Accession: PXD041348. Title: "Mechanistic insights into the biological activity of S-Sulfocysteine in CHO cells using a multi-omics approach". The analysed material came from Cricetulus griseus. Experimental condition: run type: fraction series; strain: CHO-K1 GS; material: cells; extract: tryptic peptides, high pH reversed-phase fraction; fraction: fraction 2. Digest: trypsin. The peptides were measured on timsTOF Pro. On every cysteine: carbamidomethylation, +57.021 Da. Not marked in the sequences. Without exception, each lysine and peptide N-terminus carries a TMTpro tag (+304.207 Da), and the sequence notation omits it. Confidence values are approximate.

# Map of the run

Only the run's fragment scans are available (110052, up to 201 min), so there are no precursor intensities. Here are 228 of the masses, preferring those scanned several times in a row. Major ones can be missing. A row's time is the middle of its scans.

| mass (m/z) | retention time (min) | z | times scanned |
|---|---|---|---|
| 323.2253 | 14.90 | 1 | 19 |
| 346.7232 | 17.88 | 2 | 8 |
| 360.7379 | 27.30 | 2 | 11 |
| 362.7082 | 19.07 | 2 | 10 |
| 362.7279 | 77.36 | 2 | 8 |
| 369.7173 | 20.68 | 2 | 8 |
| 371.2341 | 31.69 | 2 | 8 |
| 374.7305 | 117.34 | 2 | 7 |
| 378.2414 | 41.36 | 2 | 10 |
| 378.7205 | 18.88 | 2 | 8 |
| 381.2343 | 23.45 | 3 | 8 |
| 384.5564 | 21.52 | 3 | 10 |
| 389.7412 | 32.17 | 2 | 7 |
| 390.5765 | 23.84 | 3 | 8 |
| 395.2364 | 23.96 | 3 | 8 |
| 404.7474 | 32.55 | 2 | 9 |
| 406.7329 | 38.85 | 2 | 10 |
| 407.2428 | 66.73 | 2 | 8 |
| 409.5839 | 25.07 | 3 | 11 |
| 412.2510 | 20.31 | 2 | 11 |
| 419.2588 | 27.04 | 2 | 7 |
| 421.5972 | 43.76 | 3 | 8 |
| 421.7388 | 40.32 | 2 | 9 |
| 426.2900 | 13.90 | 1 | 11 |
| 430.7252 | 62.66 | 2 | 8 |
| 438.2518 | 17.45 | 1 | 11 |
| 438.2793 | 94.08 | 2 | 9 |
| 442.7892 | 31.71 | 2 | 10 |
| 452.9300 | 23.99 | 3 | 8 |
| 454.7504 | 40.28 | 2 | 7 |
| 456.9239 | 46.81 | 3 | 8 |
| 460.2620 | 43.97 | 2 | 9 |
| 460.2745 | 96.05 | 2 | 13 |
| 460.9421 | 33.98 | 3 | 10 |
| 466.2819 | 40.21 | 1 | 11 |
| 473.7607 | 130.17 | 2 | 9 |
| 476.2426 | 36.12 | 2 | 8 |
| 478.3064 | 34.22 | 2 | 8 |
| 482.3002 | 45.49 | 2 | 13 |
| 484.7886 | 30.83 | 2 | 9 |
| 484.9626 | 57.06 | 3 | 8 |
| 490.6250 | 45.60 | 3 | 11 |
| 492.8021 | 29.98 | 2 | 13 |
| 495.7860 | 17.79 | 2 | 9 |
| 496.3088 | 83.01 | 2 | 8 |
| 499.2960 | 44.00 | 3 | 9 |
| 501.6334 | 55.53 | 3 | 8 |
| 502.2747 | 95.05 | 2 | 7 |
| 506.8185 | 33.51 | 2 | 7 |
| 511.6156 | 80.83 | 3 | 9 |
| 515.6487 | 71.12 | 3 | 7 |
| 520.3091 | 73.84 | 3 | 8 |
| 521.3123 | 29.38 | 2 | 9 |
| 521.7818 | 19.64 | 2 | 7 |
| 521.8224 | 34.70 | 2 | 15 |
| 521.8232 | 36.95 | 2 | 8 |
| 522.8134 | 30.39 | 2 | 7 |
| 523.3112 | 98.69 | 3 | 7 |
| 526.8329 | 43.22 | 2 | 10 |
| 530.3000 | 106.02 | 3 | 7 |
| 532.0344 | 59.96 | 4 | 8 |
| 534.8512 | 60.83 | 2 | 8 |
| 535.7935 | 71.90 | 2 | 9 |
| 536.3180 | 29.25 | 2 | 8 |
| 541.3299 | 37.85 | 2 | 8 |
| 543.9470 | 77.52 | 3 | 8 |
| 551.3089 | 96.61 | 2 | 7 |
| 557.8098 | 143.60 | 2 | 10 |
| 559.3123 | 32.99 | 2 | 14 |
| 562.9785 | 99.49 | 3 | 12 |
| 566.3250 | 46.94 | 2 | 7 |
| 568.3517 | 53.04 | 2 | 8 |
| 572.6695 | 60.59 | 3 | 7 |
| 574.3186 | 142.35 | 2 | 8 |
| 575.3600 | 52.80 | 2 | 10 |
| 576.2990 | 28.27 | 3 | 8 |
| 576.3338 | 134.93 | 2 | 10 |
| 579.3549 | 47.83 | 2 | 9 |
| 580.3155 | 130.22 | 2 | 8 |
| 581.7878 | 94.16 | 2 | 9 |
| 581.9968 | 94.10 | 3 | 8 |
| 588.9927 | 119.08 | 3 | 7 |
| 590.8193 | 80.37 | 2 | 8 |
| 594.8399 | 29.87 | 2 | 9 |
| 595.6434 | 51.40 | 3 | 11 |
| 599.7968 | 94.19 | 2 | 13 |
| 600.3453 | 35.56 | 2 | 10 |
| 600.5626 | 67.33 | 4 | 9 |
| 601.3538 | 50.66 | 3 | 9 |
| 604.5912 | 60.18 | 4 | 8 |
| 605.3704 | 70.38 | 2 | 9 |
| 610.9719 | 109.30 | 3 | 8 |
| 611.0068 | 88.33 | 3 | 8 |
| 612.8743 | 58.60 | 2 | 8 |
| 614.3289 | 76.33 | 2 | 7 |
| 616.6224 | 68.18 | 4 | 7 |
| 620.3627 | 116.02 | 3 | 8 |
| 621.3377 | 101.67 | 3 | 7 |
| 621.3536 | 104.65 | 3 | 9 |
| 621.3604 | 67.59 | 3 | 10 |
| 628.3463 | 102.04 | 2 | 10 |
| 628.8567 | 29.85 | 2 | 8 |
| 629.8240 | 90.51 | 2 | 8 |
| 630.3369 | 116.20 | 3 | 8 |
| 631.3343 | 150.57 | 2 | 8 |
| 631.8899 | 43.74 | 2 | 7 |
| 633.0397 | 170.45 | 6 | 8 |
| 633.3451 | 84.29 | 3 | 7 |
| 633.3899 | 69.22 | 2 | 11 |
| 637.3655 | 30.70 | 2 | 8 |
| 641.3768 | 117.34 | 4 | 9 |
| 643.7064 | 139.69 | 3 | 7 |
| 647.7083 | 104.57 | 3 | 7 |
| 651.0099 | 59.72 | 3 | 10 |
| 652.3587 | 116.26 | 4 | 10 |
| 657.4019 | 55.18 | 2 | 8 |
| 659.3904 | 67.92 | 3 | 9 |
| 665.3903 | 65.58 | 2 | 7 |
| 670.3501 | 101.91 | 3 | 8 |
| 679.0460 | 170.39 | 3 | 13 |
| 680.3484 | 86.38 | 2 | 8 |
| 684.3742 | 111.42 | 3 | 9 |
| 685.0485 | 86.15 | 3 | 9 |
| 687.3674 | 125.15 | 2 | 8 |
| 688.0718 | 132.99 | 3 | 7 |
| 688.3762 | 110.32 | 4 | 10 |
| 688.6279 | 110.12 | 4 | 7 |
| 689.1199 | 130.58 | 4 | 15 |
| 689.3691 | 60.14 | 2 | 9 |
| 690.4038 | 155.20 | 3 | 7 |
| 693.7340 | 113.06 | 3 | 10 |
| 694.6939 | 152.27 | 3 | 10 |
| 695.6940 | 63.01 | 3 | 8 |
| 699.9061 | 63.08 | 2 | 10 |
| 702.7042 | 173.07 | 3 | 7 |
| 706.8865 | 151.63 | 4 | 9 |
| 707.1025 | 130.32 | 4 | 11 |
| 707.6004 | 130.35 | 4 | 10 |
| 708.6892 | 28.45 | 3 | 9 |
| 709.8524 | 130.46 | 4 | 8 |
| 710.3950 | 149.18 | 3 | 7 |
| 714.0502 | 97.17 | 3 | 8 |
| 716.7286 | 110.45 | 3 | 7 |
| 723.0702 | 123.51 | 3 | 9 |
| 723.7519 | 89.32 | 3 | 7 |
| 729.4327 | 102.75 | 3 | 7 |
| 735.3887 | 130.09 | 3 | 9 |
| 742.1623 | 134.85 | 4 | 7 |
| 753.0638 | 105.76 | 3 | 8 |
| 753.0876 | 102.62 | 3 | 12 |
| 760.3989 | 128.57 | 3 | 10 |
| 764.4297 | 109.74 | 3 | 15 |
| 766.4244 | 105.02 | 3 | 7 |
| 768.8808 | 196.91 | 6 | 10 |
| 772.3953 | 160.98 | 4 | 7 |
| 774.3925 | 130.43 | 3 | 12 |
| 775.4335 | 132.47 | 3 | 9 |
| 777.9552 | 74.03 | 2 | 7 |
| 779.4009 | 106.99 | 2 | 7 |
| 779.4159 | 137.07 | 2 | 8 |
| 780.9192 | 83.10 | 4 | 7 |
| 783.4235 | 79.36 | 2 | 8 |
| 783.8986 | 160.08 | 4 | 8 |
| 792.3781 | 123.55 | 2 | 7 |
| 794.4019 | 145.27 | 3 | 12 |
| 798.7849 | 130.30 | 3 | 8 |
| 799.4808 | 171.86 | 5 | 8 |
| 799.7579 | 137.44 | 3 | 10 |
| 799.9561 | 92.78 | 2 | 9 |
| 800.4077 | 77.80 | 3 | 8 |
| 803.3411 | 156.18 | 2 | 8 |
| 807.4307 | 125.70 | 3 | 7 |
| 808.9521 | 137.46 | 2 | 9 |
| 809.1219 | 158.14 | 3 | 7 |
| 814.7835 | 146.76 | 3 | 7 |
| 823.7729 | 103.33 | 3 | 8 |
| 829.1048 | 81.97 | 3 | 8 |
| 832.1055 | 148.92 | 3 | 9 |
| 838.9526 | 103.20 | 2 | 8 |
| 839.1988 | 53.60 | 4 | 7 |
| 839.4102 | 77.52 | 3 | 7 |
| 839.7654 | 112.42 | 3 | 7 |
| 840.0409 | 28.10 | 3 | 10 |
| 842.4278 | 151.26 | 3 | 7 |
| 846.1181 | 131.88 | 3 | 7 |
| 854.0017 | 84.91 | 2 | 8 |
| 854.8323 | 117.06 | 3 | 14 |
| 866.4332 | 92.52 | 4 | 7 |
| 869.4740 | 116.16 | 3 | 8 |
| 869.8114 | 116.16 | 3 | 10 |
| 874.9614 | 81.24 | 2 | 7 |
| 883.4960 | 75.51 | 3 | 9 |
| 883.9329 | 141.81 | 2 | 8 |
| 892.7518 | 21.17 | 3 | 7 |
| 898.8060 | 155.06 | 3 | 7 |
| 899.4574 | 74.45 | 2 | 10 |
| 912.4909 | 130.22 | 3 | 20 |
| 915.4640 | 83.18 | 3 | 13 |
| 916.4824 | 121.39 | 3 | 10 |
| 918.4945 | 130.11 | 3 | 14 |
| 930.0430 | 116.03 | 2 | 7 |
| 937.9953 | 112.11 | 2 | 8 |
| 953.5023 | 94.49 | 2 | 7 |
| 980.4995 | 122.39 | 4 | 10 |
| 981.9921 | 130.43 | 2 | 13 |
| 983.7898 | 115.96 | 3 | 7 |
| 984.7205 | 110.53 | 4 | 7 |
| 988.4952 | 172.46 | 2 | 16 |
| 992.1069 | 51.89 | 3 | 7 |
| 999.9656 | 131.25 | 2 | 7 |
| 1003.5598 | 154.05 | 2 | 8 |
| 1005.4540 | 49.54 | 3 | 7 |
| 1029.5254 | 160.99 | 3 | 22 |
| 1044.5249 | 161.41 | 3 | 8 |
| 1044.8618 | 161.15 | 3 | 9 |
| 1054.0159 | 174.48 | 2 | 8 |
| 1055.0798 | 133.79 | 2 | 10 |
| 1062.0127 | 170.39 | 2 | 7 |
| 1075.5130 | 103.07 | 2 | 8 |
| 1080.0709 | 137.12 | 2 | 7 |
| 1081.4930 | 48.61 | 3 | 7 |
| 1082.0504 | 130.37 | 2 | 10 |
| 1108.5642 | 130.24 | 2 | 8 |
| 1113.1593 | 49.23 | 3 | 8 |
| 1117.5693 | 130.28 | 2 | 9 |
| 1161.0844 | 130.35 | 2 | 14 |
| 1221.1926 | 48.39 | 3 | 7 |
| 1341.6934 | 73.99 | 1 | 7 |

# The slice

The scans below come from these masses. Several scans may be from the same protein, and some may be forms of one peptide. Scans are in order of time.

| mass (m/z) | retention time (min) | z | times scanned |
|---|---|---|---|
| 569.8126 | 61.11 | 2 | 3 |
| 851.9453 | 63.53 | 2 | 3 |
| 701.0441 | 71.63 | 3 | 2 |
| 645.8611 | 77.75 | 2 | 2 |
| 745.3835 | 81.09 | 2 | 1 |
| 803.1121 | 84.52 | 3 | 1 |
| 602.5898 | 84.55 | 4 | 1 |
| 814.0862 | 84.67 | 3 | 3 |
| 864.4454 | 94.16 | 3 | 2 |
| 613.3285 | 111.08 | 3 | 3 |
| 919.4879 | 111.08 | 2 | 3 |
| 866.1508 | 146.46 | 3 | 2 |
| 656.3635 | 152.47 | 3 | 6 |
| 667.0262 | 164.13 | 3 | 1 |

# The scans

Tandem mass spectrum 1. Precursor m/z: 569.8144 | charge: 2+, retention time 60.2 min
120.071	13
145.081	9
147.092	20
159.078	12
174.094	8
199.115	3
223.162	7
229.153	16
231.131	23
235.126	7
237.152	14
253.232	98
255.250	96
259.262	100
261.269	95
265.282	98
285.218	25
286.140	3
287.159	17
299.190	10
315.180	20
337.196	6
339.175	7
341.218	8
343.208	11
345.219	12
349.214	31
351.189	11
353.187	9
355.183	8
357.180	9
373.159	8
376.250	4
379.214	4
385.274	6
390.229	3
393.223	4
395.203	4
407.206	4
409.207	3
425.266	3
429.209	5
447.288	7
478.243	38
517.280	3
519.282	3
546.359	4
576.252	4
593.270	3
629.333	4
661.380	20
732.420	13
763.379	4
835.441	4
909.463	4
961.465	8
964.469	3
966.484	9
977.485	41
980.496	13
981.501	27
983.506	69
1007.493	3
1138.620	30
Peak annotations: 376.250 -> b1 | 407.206 -> y3 | 447.288 -> b2 | 478.243 -> y4 | 546.359 -> b3 | 593.270 -> y5 | 661.380 -> b4 | 732.420 -> b5 | 763.379 -> y7 | 1138.620 -> p
Peptide: AAVDAMTR (prob. 90%)
Source protein: Rab11 family-interacting protein 3 (I79_007878, G3HBS9)

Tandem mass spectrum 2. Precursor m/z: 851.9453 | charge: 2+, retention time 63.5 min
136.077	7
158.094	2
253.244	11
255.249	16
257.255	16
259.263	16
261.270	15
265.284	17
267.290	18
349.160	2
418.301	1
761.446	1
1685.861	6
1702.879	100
Peak annotations: 136.077 -> immonium Y | 158.094 -> y1-NH3 | 418.301 -> b1 | 761.446 -> b4 | 1702.879 -> p
Peptide: INQTYQQQYGR (prob. 60%)
Source protein: Annexin (Anxa4, A0A8C2LTE8), if the peptide is right

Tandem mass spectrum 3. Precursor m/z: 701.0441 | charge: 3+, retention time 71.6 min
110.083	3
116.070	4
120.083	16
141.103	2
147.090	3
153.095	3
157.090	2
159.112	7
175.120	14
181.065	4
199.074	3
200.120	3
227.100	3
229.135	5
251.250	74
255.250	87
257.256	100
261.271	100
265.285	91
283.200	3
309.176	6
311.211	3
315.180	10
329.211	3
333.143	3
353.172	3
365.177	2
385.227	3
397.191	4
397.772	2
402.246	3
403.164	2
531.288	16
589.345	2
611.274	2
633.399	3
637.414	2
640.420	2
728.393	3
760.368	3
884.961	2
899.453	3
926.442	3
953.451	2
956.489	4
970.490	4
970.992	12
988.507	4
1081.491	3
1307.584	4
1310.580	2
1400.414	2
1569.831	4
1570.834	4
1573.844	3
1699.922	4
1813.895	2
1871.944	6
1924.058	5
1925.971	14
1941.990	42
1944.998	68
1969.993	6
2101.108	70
Peak annotations: 120.083 -> immonium F | 175.120 -> y1 | 397.772 -> b2^2+ | 402.246 -> y3 | 531.288 -> y4 | 1081.491 -> y9 | 1307.584 -> y11 | 1570.834 -> b9 | 2101.108 -> p
Peptide: GKPESSFNDENLR (prob. 90%)
Source protein: Cytochrome P450 (LOC100750508, G3I0F2)

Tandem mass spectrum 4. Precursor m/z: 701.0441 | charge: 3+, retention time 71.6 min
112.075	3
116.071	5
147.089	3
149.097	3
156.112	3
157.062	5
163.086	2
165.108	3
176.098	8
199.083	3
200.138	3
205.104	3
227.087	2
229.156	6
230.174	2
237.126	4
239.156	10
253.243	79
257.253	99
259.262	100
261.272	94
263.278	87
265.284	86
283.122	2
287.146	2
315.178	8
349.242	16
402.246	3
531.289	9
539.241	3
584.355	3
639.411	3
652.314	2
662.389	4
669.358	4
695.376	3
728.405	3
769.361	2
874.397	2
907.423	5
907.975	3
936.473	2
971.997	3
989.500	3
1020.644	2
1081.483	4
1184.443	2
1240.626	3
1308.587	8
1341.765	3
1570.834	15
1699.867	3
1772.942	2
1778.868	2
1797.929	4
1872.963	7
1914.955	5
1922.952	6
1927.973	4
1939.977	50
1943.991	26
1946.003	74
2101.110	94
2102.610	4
The same precursor as scan 3 and at about the same time. The peaks in common include that scan's b9, y3, y4 and y9.
Peak annotations: 402.246 -> y3 | 531.289 -> y4 | 662.389 -> b7-H2O^2+ | 695.376 -> p-NH3^3+ | 728.405 -> b8^2+ | 907.423 -> y7 | 1020.644 -> b4 | 1081.483 -> y9 | 1341.765 -> b7 | 1570.834 -> b9 | 1699.867 -> b10 | 2101.110 -> p
Peptide: GKPESSFNDENLR (prob. 90%)
Source protein: Cytochrome P450 (LOC100750508, G3I0F2)

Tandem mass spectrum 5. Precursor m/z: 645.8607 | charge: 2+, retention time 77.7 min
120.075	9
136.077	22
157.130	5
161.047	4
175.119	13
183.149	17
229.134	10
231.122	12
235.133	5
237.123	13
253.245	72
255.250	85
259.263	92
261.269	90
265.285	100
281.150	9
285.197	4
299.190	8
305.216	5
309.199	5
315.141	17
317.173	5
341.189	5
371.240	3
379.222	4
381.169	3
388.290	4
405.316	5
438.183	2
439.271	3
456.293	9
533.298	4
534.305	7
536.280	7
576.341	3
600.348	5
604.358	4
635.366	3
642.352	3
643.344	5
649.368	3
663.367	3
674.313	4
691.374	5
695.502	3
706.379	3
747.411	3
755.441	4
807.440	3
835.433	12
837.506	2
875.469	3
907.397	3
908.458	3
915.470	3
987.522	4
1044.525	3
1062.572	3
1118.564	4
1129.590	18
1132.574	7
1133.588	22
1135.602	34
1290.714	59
Peak annotations: 175.119 -> y1 | 229.134 -> y2-NH3 | 305.216 -> intact tag | 439.271 -> y4-NH3 | 456.293 -> y4 | 536.280 -> b2 | 642.352 -> y6 | 649.368 -> b3 | 706.379 -> b4 | 755.441 -> y7 | 807.440 -> a5 | 835.433 -> b5 | 915.470 -> y8 | 1290.714 -> p
Peptide: ACLGEPLAR (prob. 90%)
Source protein: Cytochrome P450 (LOC100750508, G3I0F2)

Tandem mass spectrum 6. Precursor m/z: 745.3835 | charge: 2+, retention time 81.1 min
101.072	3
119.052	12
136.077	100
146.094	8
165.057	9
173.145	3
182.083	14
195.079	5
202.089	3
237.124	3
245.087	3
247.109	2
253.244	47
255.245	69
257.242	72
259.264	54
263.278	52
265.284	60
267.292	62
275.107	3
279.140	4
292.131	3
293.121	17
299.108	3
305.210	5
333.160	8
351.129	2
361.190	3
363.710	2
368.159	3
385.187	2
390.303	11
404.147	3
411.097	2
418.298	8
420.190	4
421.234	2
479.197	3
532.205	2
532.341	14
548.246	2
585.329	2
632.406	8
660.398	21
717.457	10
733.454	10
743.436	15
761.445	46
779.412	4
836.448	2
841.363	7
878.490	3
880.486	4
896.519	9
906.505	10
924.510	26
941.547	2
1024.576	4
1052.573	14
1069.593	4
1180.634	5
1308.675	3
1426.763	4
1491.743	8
Peak annotations: 101.072 -> immonium Q | 136.077 -> immonium Y | 182.083 -> y1 | 292.131 -> y2-H2O | 390.303 -> a1 | 418.298 -> b1 | 420.190 -> y3-H2O | 532.341 -> b2 | 548.246 -> y4-H2O | 632.406 -> a3 | 660.398 -> b3 | 733.454 -> a4 | 743.436 -> b4-H2O | 761.445 -> b4 | 896.519 -> a5 | 906.505 -> b5-H2O | 924.510 -> b5 | 1024.576 -> a6 | 1052.573 -> b6 | 1180.634 -> b7 | 1308.675 -> b8
Peptide: INQTYQQQY (prob. 99%)
Source protein: Annexin (Anxa4, A0A8C2LTE8)

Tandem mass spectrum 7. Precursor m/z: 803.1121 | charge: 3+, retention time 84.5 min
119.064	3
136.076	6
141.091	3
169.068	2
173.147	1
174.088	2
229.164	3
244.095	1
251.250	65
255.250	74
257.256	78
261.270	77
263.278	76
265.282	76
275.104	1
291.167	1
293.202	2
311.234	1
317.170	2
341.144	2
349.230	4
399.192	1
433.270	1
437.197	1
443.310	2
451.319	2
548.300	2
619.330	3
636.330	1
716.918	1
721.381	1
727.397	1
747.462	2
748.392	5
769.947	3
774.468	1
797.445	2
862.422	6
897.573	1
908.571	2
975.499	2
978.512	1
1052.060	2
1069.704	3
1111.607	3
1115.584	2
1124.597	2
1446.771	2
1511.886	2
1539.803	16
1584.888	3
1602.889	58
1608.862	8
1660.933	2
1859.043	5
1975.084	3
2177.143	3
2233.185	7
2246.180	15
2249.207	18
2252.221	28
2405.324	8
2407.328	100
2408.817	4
Peak annotations: 136.076 -> immonium Y | 433.270 -> b1 | 451.319 -> y1 | 548.300 -> b2 | 619.330 -> b3 | 716.918 -> y7^2+ | 797.445 -> p-NH3^3+ | 862.422 -> b5 | 975.499 -> b6 | 1069.704 -> y4 | 1660.933 -> y9 | 1975.084 -> y12 | 2407.328 -> p
Peptide: QDAQDLYEAGEKK (prob. 90%)
Source protein: Annexin (Anxa4, A0A8C2LTE8)

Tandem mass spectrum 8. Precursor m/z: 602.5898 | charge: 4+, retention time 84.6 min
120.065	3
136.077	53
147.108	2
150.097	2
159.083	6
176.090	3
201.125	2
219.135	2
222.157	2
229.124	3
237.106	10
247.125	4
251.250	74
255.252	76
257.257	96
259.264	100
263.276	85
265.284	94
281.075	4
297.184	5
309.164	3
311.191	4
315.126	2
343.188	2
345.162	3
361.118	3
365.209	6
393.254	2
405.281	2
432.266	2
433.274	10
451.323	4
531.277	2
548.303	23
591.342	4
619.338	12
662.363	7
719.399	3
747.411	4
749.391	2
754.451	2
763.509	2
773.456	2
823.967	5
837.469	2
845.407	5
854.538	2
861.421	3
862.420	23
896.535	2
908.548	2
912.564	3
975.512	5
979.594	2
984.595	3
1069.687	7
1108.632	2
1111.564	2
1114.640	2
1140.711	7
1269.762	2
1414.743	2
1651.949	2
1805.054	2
The same neutral mass as scan 7, at another charge and at about the same time. Shared peaks include scan 7's b1, b2, b3, b5, b6, y1 and y4.
Peak annotations: 136.077 -> immonium Y | 405.281 -> a1 | 433.274 -> b1 | 451.323 -> y1 | 531.277 -> b2-NH3 | 548.303 -> b2 | 591.342 -> a3 | 619.338 -> b3 | 773.456 -> y8^2+ | 845.407 -> b5-NH3 | 862.420 -> b5 | 975.512 -> b6 | 1069.687 -> y4 | 1140.711 -> y5 | 1269.762 -> y6
Peptide: QDAQDLYEAGEKK (prob. 99%)
Source protein: Annexin (Anxa4, A0A8C2LTE8)

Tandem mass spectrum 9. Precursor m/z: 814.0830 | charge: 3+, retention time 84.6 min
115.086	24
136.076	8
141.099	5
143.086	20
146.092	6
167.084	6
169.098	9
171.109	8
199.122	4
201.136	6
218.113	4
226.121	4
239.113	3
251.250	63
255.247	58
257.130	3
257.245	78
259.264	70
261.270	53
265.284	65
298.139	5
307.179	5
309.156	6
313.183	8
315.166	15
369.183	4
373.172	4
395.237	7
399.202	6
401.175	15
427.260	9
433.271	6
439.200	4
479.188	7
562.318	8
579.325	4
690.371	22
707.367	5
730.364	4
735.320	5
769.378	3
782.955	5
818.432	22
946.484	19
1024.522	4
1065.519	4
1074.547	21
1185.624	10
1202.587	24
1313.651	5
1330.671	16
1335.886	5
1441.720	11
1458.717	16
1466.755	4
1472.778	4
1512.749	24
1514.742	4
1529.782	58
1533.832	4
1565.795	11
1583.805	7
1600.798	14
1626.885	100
Peak annotations: 218.113 -> y2 | 298.139 -> y3-NH3 | 315.166 -> y3 | 433.271 -> b1 | 562.318 -> b2 | 690.371 -> b3 | 818.432 -> b4 | 946.484 -> b5 | 1074.547 -> b6 | 1313.651 -> b8-NH3 | 1330.671 -> b8 | 1458.717 -> b9 | 1512.749 -> b10-NH3 | 1600.798 -> b11
Peptide: QEQQQQQQQAAAVAAAAAPQA (prob. 99%)
Source protein: LOW QUALITY PROTEIN: bromodomain-containing protein 4 isoform X2 (Brd4, A0A9J7G3N3)

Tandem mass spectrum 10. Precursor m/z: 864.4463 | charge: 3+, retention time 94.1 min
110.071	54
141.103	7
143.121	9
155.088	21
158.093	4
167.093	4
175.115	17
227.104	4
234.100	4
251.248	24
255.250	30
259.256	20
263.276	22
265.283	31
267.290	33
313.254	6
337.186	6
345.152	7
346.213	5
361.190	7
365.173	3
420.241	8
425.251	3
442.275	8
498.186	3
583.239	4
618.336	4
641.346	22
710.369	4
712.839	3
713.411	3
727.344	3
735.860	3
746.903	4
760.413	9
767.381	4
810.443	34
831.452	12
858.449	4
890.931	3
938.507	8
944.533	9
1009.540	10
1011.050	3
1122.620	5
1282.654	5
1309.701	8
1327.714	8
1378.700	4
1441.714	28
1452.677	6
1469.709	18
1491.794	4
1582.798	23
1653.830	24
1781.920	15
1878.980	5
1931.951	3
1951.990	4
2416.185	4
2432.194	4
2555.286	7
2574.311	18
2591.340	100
Peak annotations: 110.071 -> immonium H | 158.093 -> y1-NH3 | 420.241 -> b1 | 425.251 -> y4-NH3 | 442.275 -> y4 | 618.336 -> b3 | 710.369 -> y13^2+ | 760.413 -> b5 | 767.381 -> y15^2+ | 810.443 -> y8 | 831.452 -> b6 | 858.449 -> p-H2O^3+ | 938.507 -> y9 | 944.533 -> b7 | 1009.540 -> y10 | 1122.620 -> y11 | 1282.654 -> y12 | 1441.714 -> a12 | 1452.677 -> b12-NH3 | 1469.709 -> b12 | 1582.798 -> b13 | 1653.830 -> b14 | 1931.951 -> b17-H2O | 2591.340 -> p
Peptide: DPTAAALNGGHCLAQPAAEPGLR (prob. 99%)
Source protein: Zinc transporter ZIP13 (Slc39a13, A0A8C2LED6)

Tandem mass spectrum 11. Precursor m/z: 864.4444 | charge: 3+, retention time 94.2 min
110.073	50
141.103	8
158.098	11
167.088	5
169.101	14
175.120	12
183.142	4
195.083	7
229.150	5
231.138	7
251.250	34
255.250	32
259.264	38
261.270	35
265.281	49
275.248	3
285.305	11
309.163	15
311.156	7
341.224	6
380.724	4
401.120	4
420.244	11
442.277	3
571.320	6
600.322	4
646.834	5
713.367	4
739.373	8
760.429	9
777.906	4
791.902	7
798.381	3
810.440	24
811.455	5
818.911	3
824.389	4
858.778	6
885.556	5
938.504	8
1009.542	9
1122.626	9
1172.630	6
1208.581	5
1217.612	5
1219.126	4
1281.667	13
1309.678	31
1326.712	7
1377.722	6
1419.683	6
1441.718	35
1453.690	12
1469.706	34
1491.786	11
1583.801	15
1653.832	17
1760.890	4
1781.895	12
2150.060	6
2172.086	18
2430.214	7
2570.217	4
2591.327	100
Same precursor as scan 10 and at about the same time. The peaks in common include that scan's b1, b12, b14, y4, y8, y9, y10 and y11.
Peak annotations: 110.073 -> immonium H | 175.120 -> y1 | 420.244 -> b1 | 442.277 -> y4 | 571.320 -> y5 | 600.322 -> b3-H2O | 646.834 -> b11-NH3^2+ | 791.902 -> b13^2+ | 810.440 -> y8 | 818.911 -> b14-NH3^2+ | 858.778 -> p-NH3^3+ | 938.504 -> y9 | 1009.542 -> y10 | 1122.626 -> y11 | 1172.630 -> b10 | 1309.678 -> b11 | 1441.718 -> a12 | 1469.706 -> b12 | 1653.832 -> b14 | 1760.890 -> y17 | 1781.895 -> b15 | 2150.060 -> b19 | 2172.086 -> y22 | 2591.327 -> p
Peptide: DPTAAALNGGHCLAQPAAEPGLR (prob. 99%)
Source protein: Zinc transporter ZIP13 (Slc39a13, A0A8C2LED6)

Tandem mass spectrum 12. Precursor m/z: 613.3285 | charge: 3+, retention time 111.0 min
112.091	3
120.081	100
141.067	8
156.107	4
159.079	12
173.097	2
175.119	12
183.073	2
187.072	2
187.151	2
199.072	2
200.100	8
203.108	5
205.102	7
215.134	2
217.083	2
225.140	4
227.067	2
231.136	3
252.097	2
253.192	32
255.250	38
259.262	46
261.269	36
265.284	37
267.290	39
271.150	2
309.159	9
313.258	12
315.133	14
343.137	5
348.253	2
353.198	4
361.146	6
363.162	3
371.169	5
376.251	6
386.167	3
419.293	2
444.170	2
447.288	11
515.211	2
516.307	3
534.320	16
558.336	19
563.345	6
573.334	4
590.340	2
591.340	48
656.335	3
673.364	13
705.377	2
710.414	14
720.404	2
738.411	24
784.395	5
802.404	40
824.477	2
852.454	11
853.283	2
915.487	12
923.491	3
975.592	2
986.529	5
Peak annotations: 120.081 -> immonium F | 175.119 -> y1 | 187.072 -> int(DA) | 348.253 -> a1 | 376.251 -> b1 | 386.167 -> int(DAQA) | 419.293 -> a2 | 444.170 -> int(EDAQ) | 447.288 -> b2 | 516.307 -> b3-H2O | 534.320 -> b3 | 558.336 -> y5 | 563.345 -> a4 | 573.334 -> b4-H2O | 591.340 -> b4 | 656.335 -> y6-NH3 | 673.364 -> y6 | 710.414 -> a5 | 720.404 -> b5-H2O | 738.411 -> b5 | 784.395 -> y7-H2O | 802.404 -> y7 | 852.454 -> b6 | 915.487 -> y8 | 923.491 -> b7 | 986.529 -> y9
Peptide: AASGFNAIEDAQALR (prob. 99%)
Source protein: Annexin (Anxa4, A0A8C2LTE8)

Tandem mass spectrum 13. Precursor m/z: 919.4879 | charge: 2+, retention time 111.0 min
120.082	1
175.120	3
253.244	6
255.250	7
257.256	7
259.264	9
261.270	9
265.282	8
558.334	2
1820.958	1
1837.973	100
Peak annotations: 120.082 -> immonium F | 175.120 -> y1 | 558.334 -> y5 | 1837.973 -> p
Peptide: AASGFNAIEDAQALR (prob. 60%)
Source protein: Annexin (Anxa4, A0A8C2LTE8), if the peptide is right

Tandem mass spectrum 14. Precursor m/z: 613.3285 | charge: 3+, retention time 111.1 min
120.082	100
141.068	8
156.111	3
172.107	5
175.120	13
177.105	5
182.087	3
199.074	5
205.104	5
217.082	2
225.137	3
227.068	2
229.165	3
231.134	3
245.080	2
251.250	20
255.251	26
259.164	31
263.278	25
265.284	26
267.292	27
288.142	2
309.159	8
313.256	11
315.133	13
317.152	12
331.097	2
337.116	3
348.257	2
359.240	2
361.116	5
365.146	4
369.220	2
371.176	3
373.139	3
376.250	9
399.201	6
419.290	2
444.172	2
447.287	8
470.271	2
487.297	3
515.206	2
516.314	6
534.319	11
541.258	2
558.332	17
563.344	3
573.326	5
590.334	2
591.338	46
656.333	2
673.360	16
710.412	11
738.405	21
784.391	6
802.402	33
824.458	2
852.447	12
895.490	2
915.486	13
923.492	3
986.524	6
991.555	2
Same precursor as scan 12 and at about the same time. Shared peaks include scan 12's b6, b7, y1, y5, y6, y7, y8 and y9.
Peak annotations: 120.082 -> immonium F | 175.120 -> y1 | 348.257 -> a1 | 359.240 -> y3 | 376.250 -> b1 | 419.290 -> a2 | 444.172 -> int(EDAQ) | 447.287 -> b2 | 470.271 -> y4-NH3 | 487.297 -> y4 | 534.319 -> b3 | 558.332 -> y5 | 563.344 -> a4 | 573.326 -> b4-H2O | 591.338 -> b4 | 656.333 -> y6-NH3 | 673.360 -> y6 | 710.412 -> a5 | 738.405 -> b5 | 784.391 -> y7-H2O | 802.402 -> y7 | 824.458 -> a6 | 852.447 -> b6 | 895.490 -> a7 | 915.486 -> y8 | 923.492 -> b7 | 986.524 -> y9
Peptide: AASGFNAIEDAQALR (prob. 99%)
Source protein: Annexin (Anxa4, A0A8C2LTE8)

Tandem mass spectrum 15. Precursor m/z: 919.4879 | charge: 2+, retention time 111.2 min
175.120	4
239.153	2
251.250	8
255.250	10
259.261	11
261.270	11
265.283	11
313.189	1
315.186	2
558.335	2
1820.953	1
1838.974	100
Peak annotations: 175.120 -> y1 | 558.335 -> y5
Peptide: AASGFNAIEDAQALR (prob. 60%)
Source protein: Annexin (Anxa4, A0A8C2LTE8), if the peptide is right

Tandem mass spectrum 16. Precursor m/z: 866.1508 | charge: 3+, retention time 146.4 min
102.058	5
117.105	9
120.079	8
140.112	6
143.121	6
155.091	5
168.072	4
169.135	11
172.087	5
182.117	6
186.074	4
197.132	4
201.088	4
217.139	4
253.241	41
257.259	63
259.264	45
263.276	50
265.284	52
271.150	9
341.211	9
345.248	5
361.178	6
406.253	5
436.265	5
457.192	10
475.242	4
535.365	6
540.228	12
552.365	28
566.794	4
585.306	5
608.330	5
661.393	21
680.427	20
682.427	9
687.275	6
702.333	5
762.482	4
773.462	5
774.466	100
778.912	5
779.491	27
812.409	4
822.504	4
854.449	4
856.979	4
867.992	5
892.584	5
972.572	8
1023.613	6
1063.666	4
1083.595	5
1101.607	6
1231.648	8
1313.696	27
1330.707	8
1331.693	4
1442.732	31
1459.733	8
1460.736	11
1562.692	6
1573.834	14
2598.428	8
Peak annotations: 457.192 -> int(PTEE) | 552.365 -> y2 | 661.393 -> b3 | 680.427 -> y3 | 774.466 -> b4 | 779.491 -> y4 | 854.449 -> y12-H2O^2+ | 892.584 -> y5 | 972.572 -> b6 | 1023.613 -> y6 | 1083.595 -> b7-H2O | 1101.607 -> b7 | 1313.696 -> b9-H2O | 1331.693 -> b9 | 1442.732 -> b10-H2O | 1460.736 -> b10 | 1573.834 -> b11
Peptide: INELPTEETEIMIVQTK (prob. 99%)
Source protein: LOW QUALITY PROTEIN: bromodomain-containing protein 4 isoform X2 (Brd4, A0A9J7G3N3)

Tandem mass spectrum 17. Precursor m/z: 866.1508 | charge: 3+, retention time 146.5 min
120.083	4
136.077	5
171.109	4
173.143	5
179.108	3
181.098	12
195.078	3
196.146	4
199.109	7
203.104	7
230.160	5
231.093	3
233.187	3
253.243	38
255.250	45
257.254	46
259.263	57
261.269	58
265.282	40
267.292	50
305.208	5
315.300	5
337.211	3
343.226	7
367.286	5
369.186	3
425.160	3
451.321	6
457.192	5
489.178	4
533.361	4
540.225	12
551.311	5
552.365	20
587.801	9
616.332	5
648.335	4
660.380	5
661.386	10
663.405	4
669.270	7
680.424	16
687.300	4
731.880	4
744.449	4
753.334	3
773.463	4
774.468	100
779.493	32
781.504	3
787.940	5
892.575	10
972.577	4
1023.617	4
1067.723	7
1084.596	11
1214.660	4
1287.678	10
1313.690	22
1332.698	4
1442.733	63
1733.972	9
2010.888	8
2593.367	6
Same precursor as scan 16 and at about the same time. Shared peaks include scan 16's b3, b4, b6, y2, y3, y4, y5 and y6.
Peak annotations: 451.321 -> y1 | 457.192 -> int(PTEE) | 489.178 -> int(EETE) | 552.365 -> y2 | 661.386 -> b3 | 663.405 -> y3-NH3 | 680.424 -> y3 | 774.468 -> b4 | 779.493 -> y4 | 892.575 -> y5 | 972.577 -> b6 | 1023.617 -> y6 | 1084.596 -> b7-NH3 | 1313.690 -> b9-H2O | 1442.733 -> b10-H2O
Peptide: INELPTEETEIMIVQTK (prob. 99%)
Source protein: LOW QUALITY PROTEIN: bromodomain-containing protein 4 isoform X2 (Brd4, A0A9J7G3N3)

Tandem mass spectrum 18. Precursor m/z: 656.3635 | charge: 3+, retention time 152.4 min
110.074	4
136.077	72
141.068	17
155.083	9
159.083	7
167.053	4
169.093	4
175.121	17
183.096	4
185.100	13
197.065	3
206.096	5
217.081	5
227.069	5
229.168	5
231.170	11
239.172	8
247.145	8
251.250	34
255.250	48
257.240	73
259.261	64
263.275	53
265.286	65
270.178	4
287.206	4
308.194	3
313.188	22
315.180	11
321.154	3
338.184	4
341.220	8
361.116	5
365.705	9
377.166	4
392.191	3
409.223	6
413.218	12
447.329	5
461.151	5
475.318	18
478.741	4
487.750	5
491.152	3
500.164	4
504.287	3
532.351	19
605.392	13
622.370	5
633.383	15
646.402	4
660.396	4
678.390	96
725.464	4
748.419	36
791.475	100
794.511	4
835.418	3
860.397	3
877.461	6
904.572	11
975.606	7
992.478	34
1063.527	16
Peak annotations: 136.077 -> immonium Y | 175.121 -> y1 | 217.081 -> int(TD) | 321.154 -> y2-NH3 | 338.184 -> y2 | 341.220 -> int(GVLA) | 392.191 -> y3-NH3 | 409.223 -> y3 | 447.329 -> a2 | 461.151 -> int(TDED) | 475.318 -> b2 | 532.351 -> b3 | 605.392 -> a4 | 633.383 -> b4 | 678.390 -> y6 | 748.419 -> b5 | 791.475 -> y7 | 877.461 -> b6 | 904.572 -> y8 | 975.606 -> y9 | 992.478 -> b7 | 1063.527 -> b8
Peptide: GLGTDEDAIIGVLAYR (prob. 99%)
Source protein: Annexin (Anxa4, A0A8C2LTE8)

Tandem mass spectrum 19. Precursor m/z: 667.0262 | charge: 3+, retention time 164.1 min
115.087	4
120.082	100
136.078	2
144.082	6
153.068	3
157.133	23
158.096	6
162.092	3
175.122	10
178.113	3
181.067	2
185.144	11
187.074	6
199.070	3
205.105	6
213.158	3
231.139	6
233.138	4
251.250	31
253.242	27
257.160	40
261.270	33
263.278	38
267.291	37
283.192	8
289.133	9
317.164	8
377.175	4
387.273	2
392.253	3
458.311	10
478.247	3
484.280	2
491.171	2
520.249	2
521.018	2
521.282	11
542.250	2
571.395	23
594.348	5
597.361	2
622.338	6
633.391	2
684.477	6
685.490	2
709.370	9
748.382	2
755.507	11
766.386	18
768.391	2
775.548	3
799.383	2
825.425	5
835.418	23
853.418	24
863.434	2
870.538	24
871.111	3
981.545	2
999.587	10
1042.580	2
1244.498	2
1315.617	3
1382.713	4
Peak annotations: 120.082 -> immonium F | 175.122 -> y1 | 213.158 -> int(IV) | 257.160 -> y2-NH3 | 387.273 -> y3 | 392.253 -> b1 | 458.311 -> y4 | 521.282 -> b2 | 571.395 -> y5 | 594.348 -> a3 | 622.338 -> b3 | 684.477 -> y6 | 709.370 -> b4 | 748.382 -> b5-H2O | 755.507 -> y7 | 766.386 -> b5 | 825.425 -> a6 | 835.418 -> b6-H2O | 853.418 -> b6 | 870.538 -> y8 | 999.587 -> y9 | 1315.617 -> b10
Peptide: SETSGSFEDALLAIVR (prob. 99%)
Source protein: Annexin (Anxa4, A0A8C2LTE8)

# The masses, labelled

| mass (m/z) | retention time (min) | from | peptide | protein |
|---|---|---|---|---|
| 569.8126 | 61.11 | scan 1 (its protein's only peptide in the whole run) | AAVDAMTR | Rab11 family-interacting protein 3 (G3HBS9) (rests on one peptide) |
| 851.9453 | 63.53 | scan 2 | INQTYQQQYGR (uncertain) | Anxa4, if the peptide is right |
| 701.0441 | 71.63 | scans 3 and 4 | GKPESSFNDENLR | Cytochrome P450 (G3I0F2) |
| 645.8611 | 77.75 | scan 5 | ACLGEPLAR | Cytochrome P450 (G3I0F2) |
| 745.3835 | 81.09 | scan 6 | INQTYQQQY | Anxa4 |
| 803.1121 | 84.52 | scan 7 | QDAQDLYEAGEKK | Anxa4 |
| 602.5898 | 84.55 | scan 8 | QDAQDLYEAGEKK | Anxa4 |
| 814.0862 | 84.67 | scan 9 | QEQQQQQQQAAAVAAAAAPQA | Brd4 |
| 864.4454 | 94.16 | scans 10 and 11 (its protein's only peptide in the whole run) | DPTAAALNGGHCLAQPAAEPGLR | Slc39a13 (rests on one peptide) |
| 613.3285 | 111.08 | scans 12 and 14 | AASGFNAIEDAQALR | Anxa4 |
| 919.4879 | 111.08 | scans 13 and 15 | AASGFNAIEDAQALR (uncertain) | Anxa4, if the peptide is right |
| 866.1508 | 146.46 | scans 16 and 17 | INELPTEETEIMIVQTK | Brd4 |
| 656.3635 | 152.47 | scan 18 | GLGTDEDAIIGVLAYR | Anxa4 |
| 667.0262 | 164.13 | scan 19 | SETSGSFEDALLAIVR | Anxa4 |

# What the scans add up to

- Scans 3, 4 and 5: 2 peptides of Cytochrome P450 (LOC100750508, G3I0F2). These scans cover residues 287-299 and 445-453 of its 500 residues.
- Scans 6, 7, 8, 12, 14, 18 and 19: 5 peptides of Annexin (Anxa4, A0A8C2LTE8). These scans cover residues 10-24, 29-44, 124-132, 173-185 and 226-241 of its 319 residues. Scans 2, 13 and 15 may belong here too.
- Scans 9, 16 and 17: 2 peptides of LOW QUALITY PROTEIN: bromodomain-containing protein 4 isoform X2 (Brd4, A0A9J7G3N3). These scans cover residues 161-177 and 1334-1354 of its 1404 residues.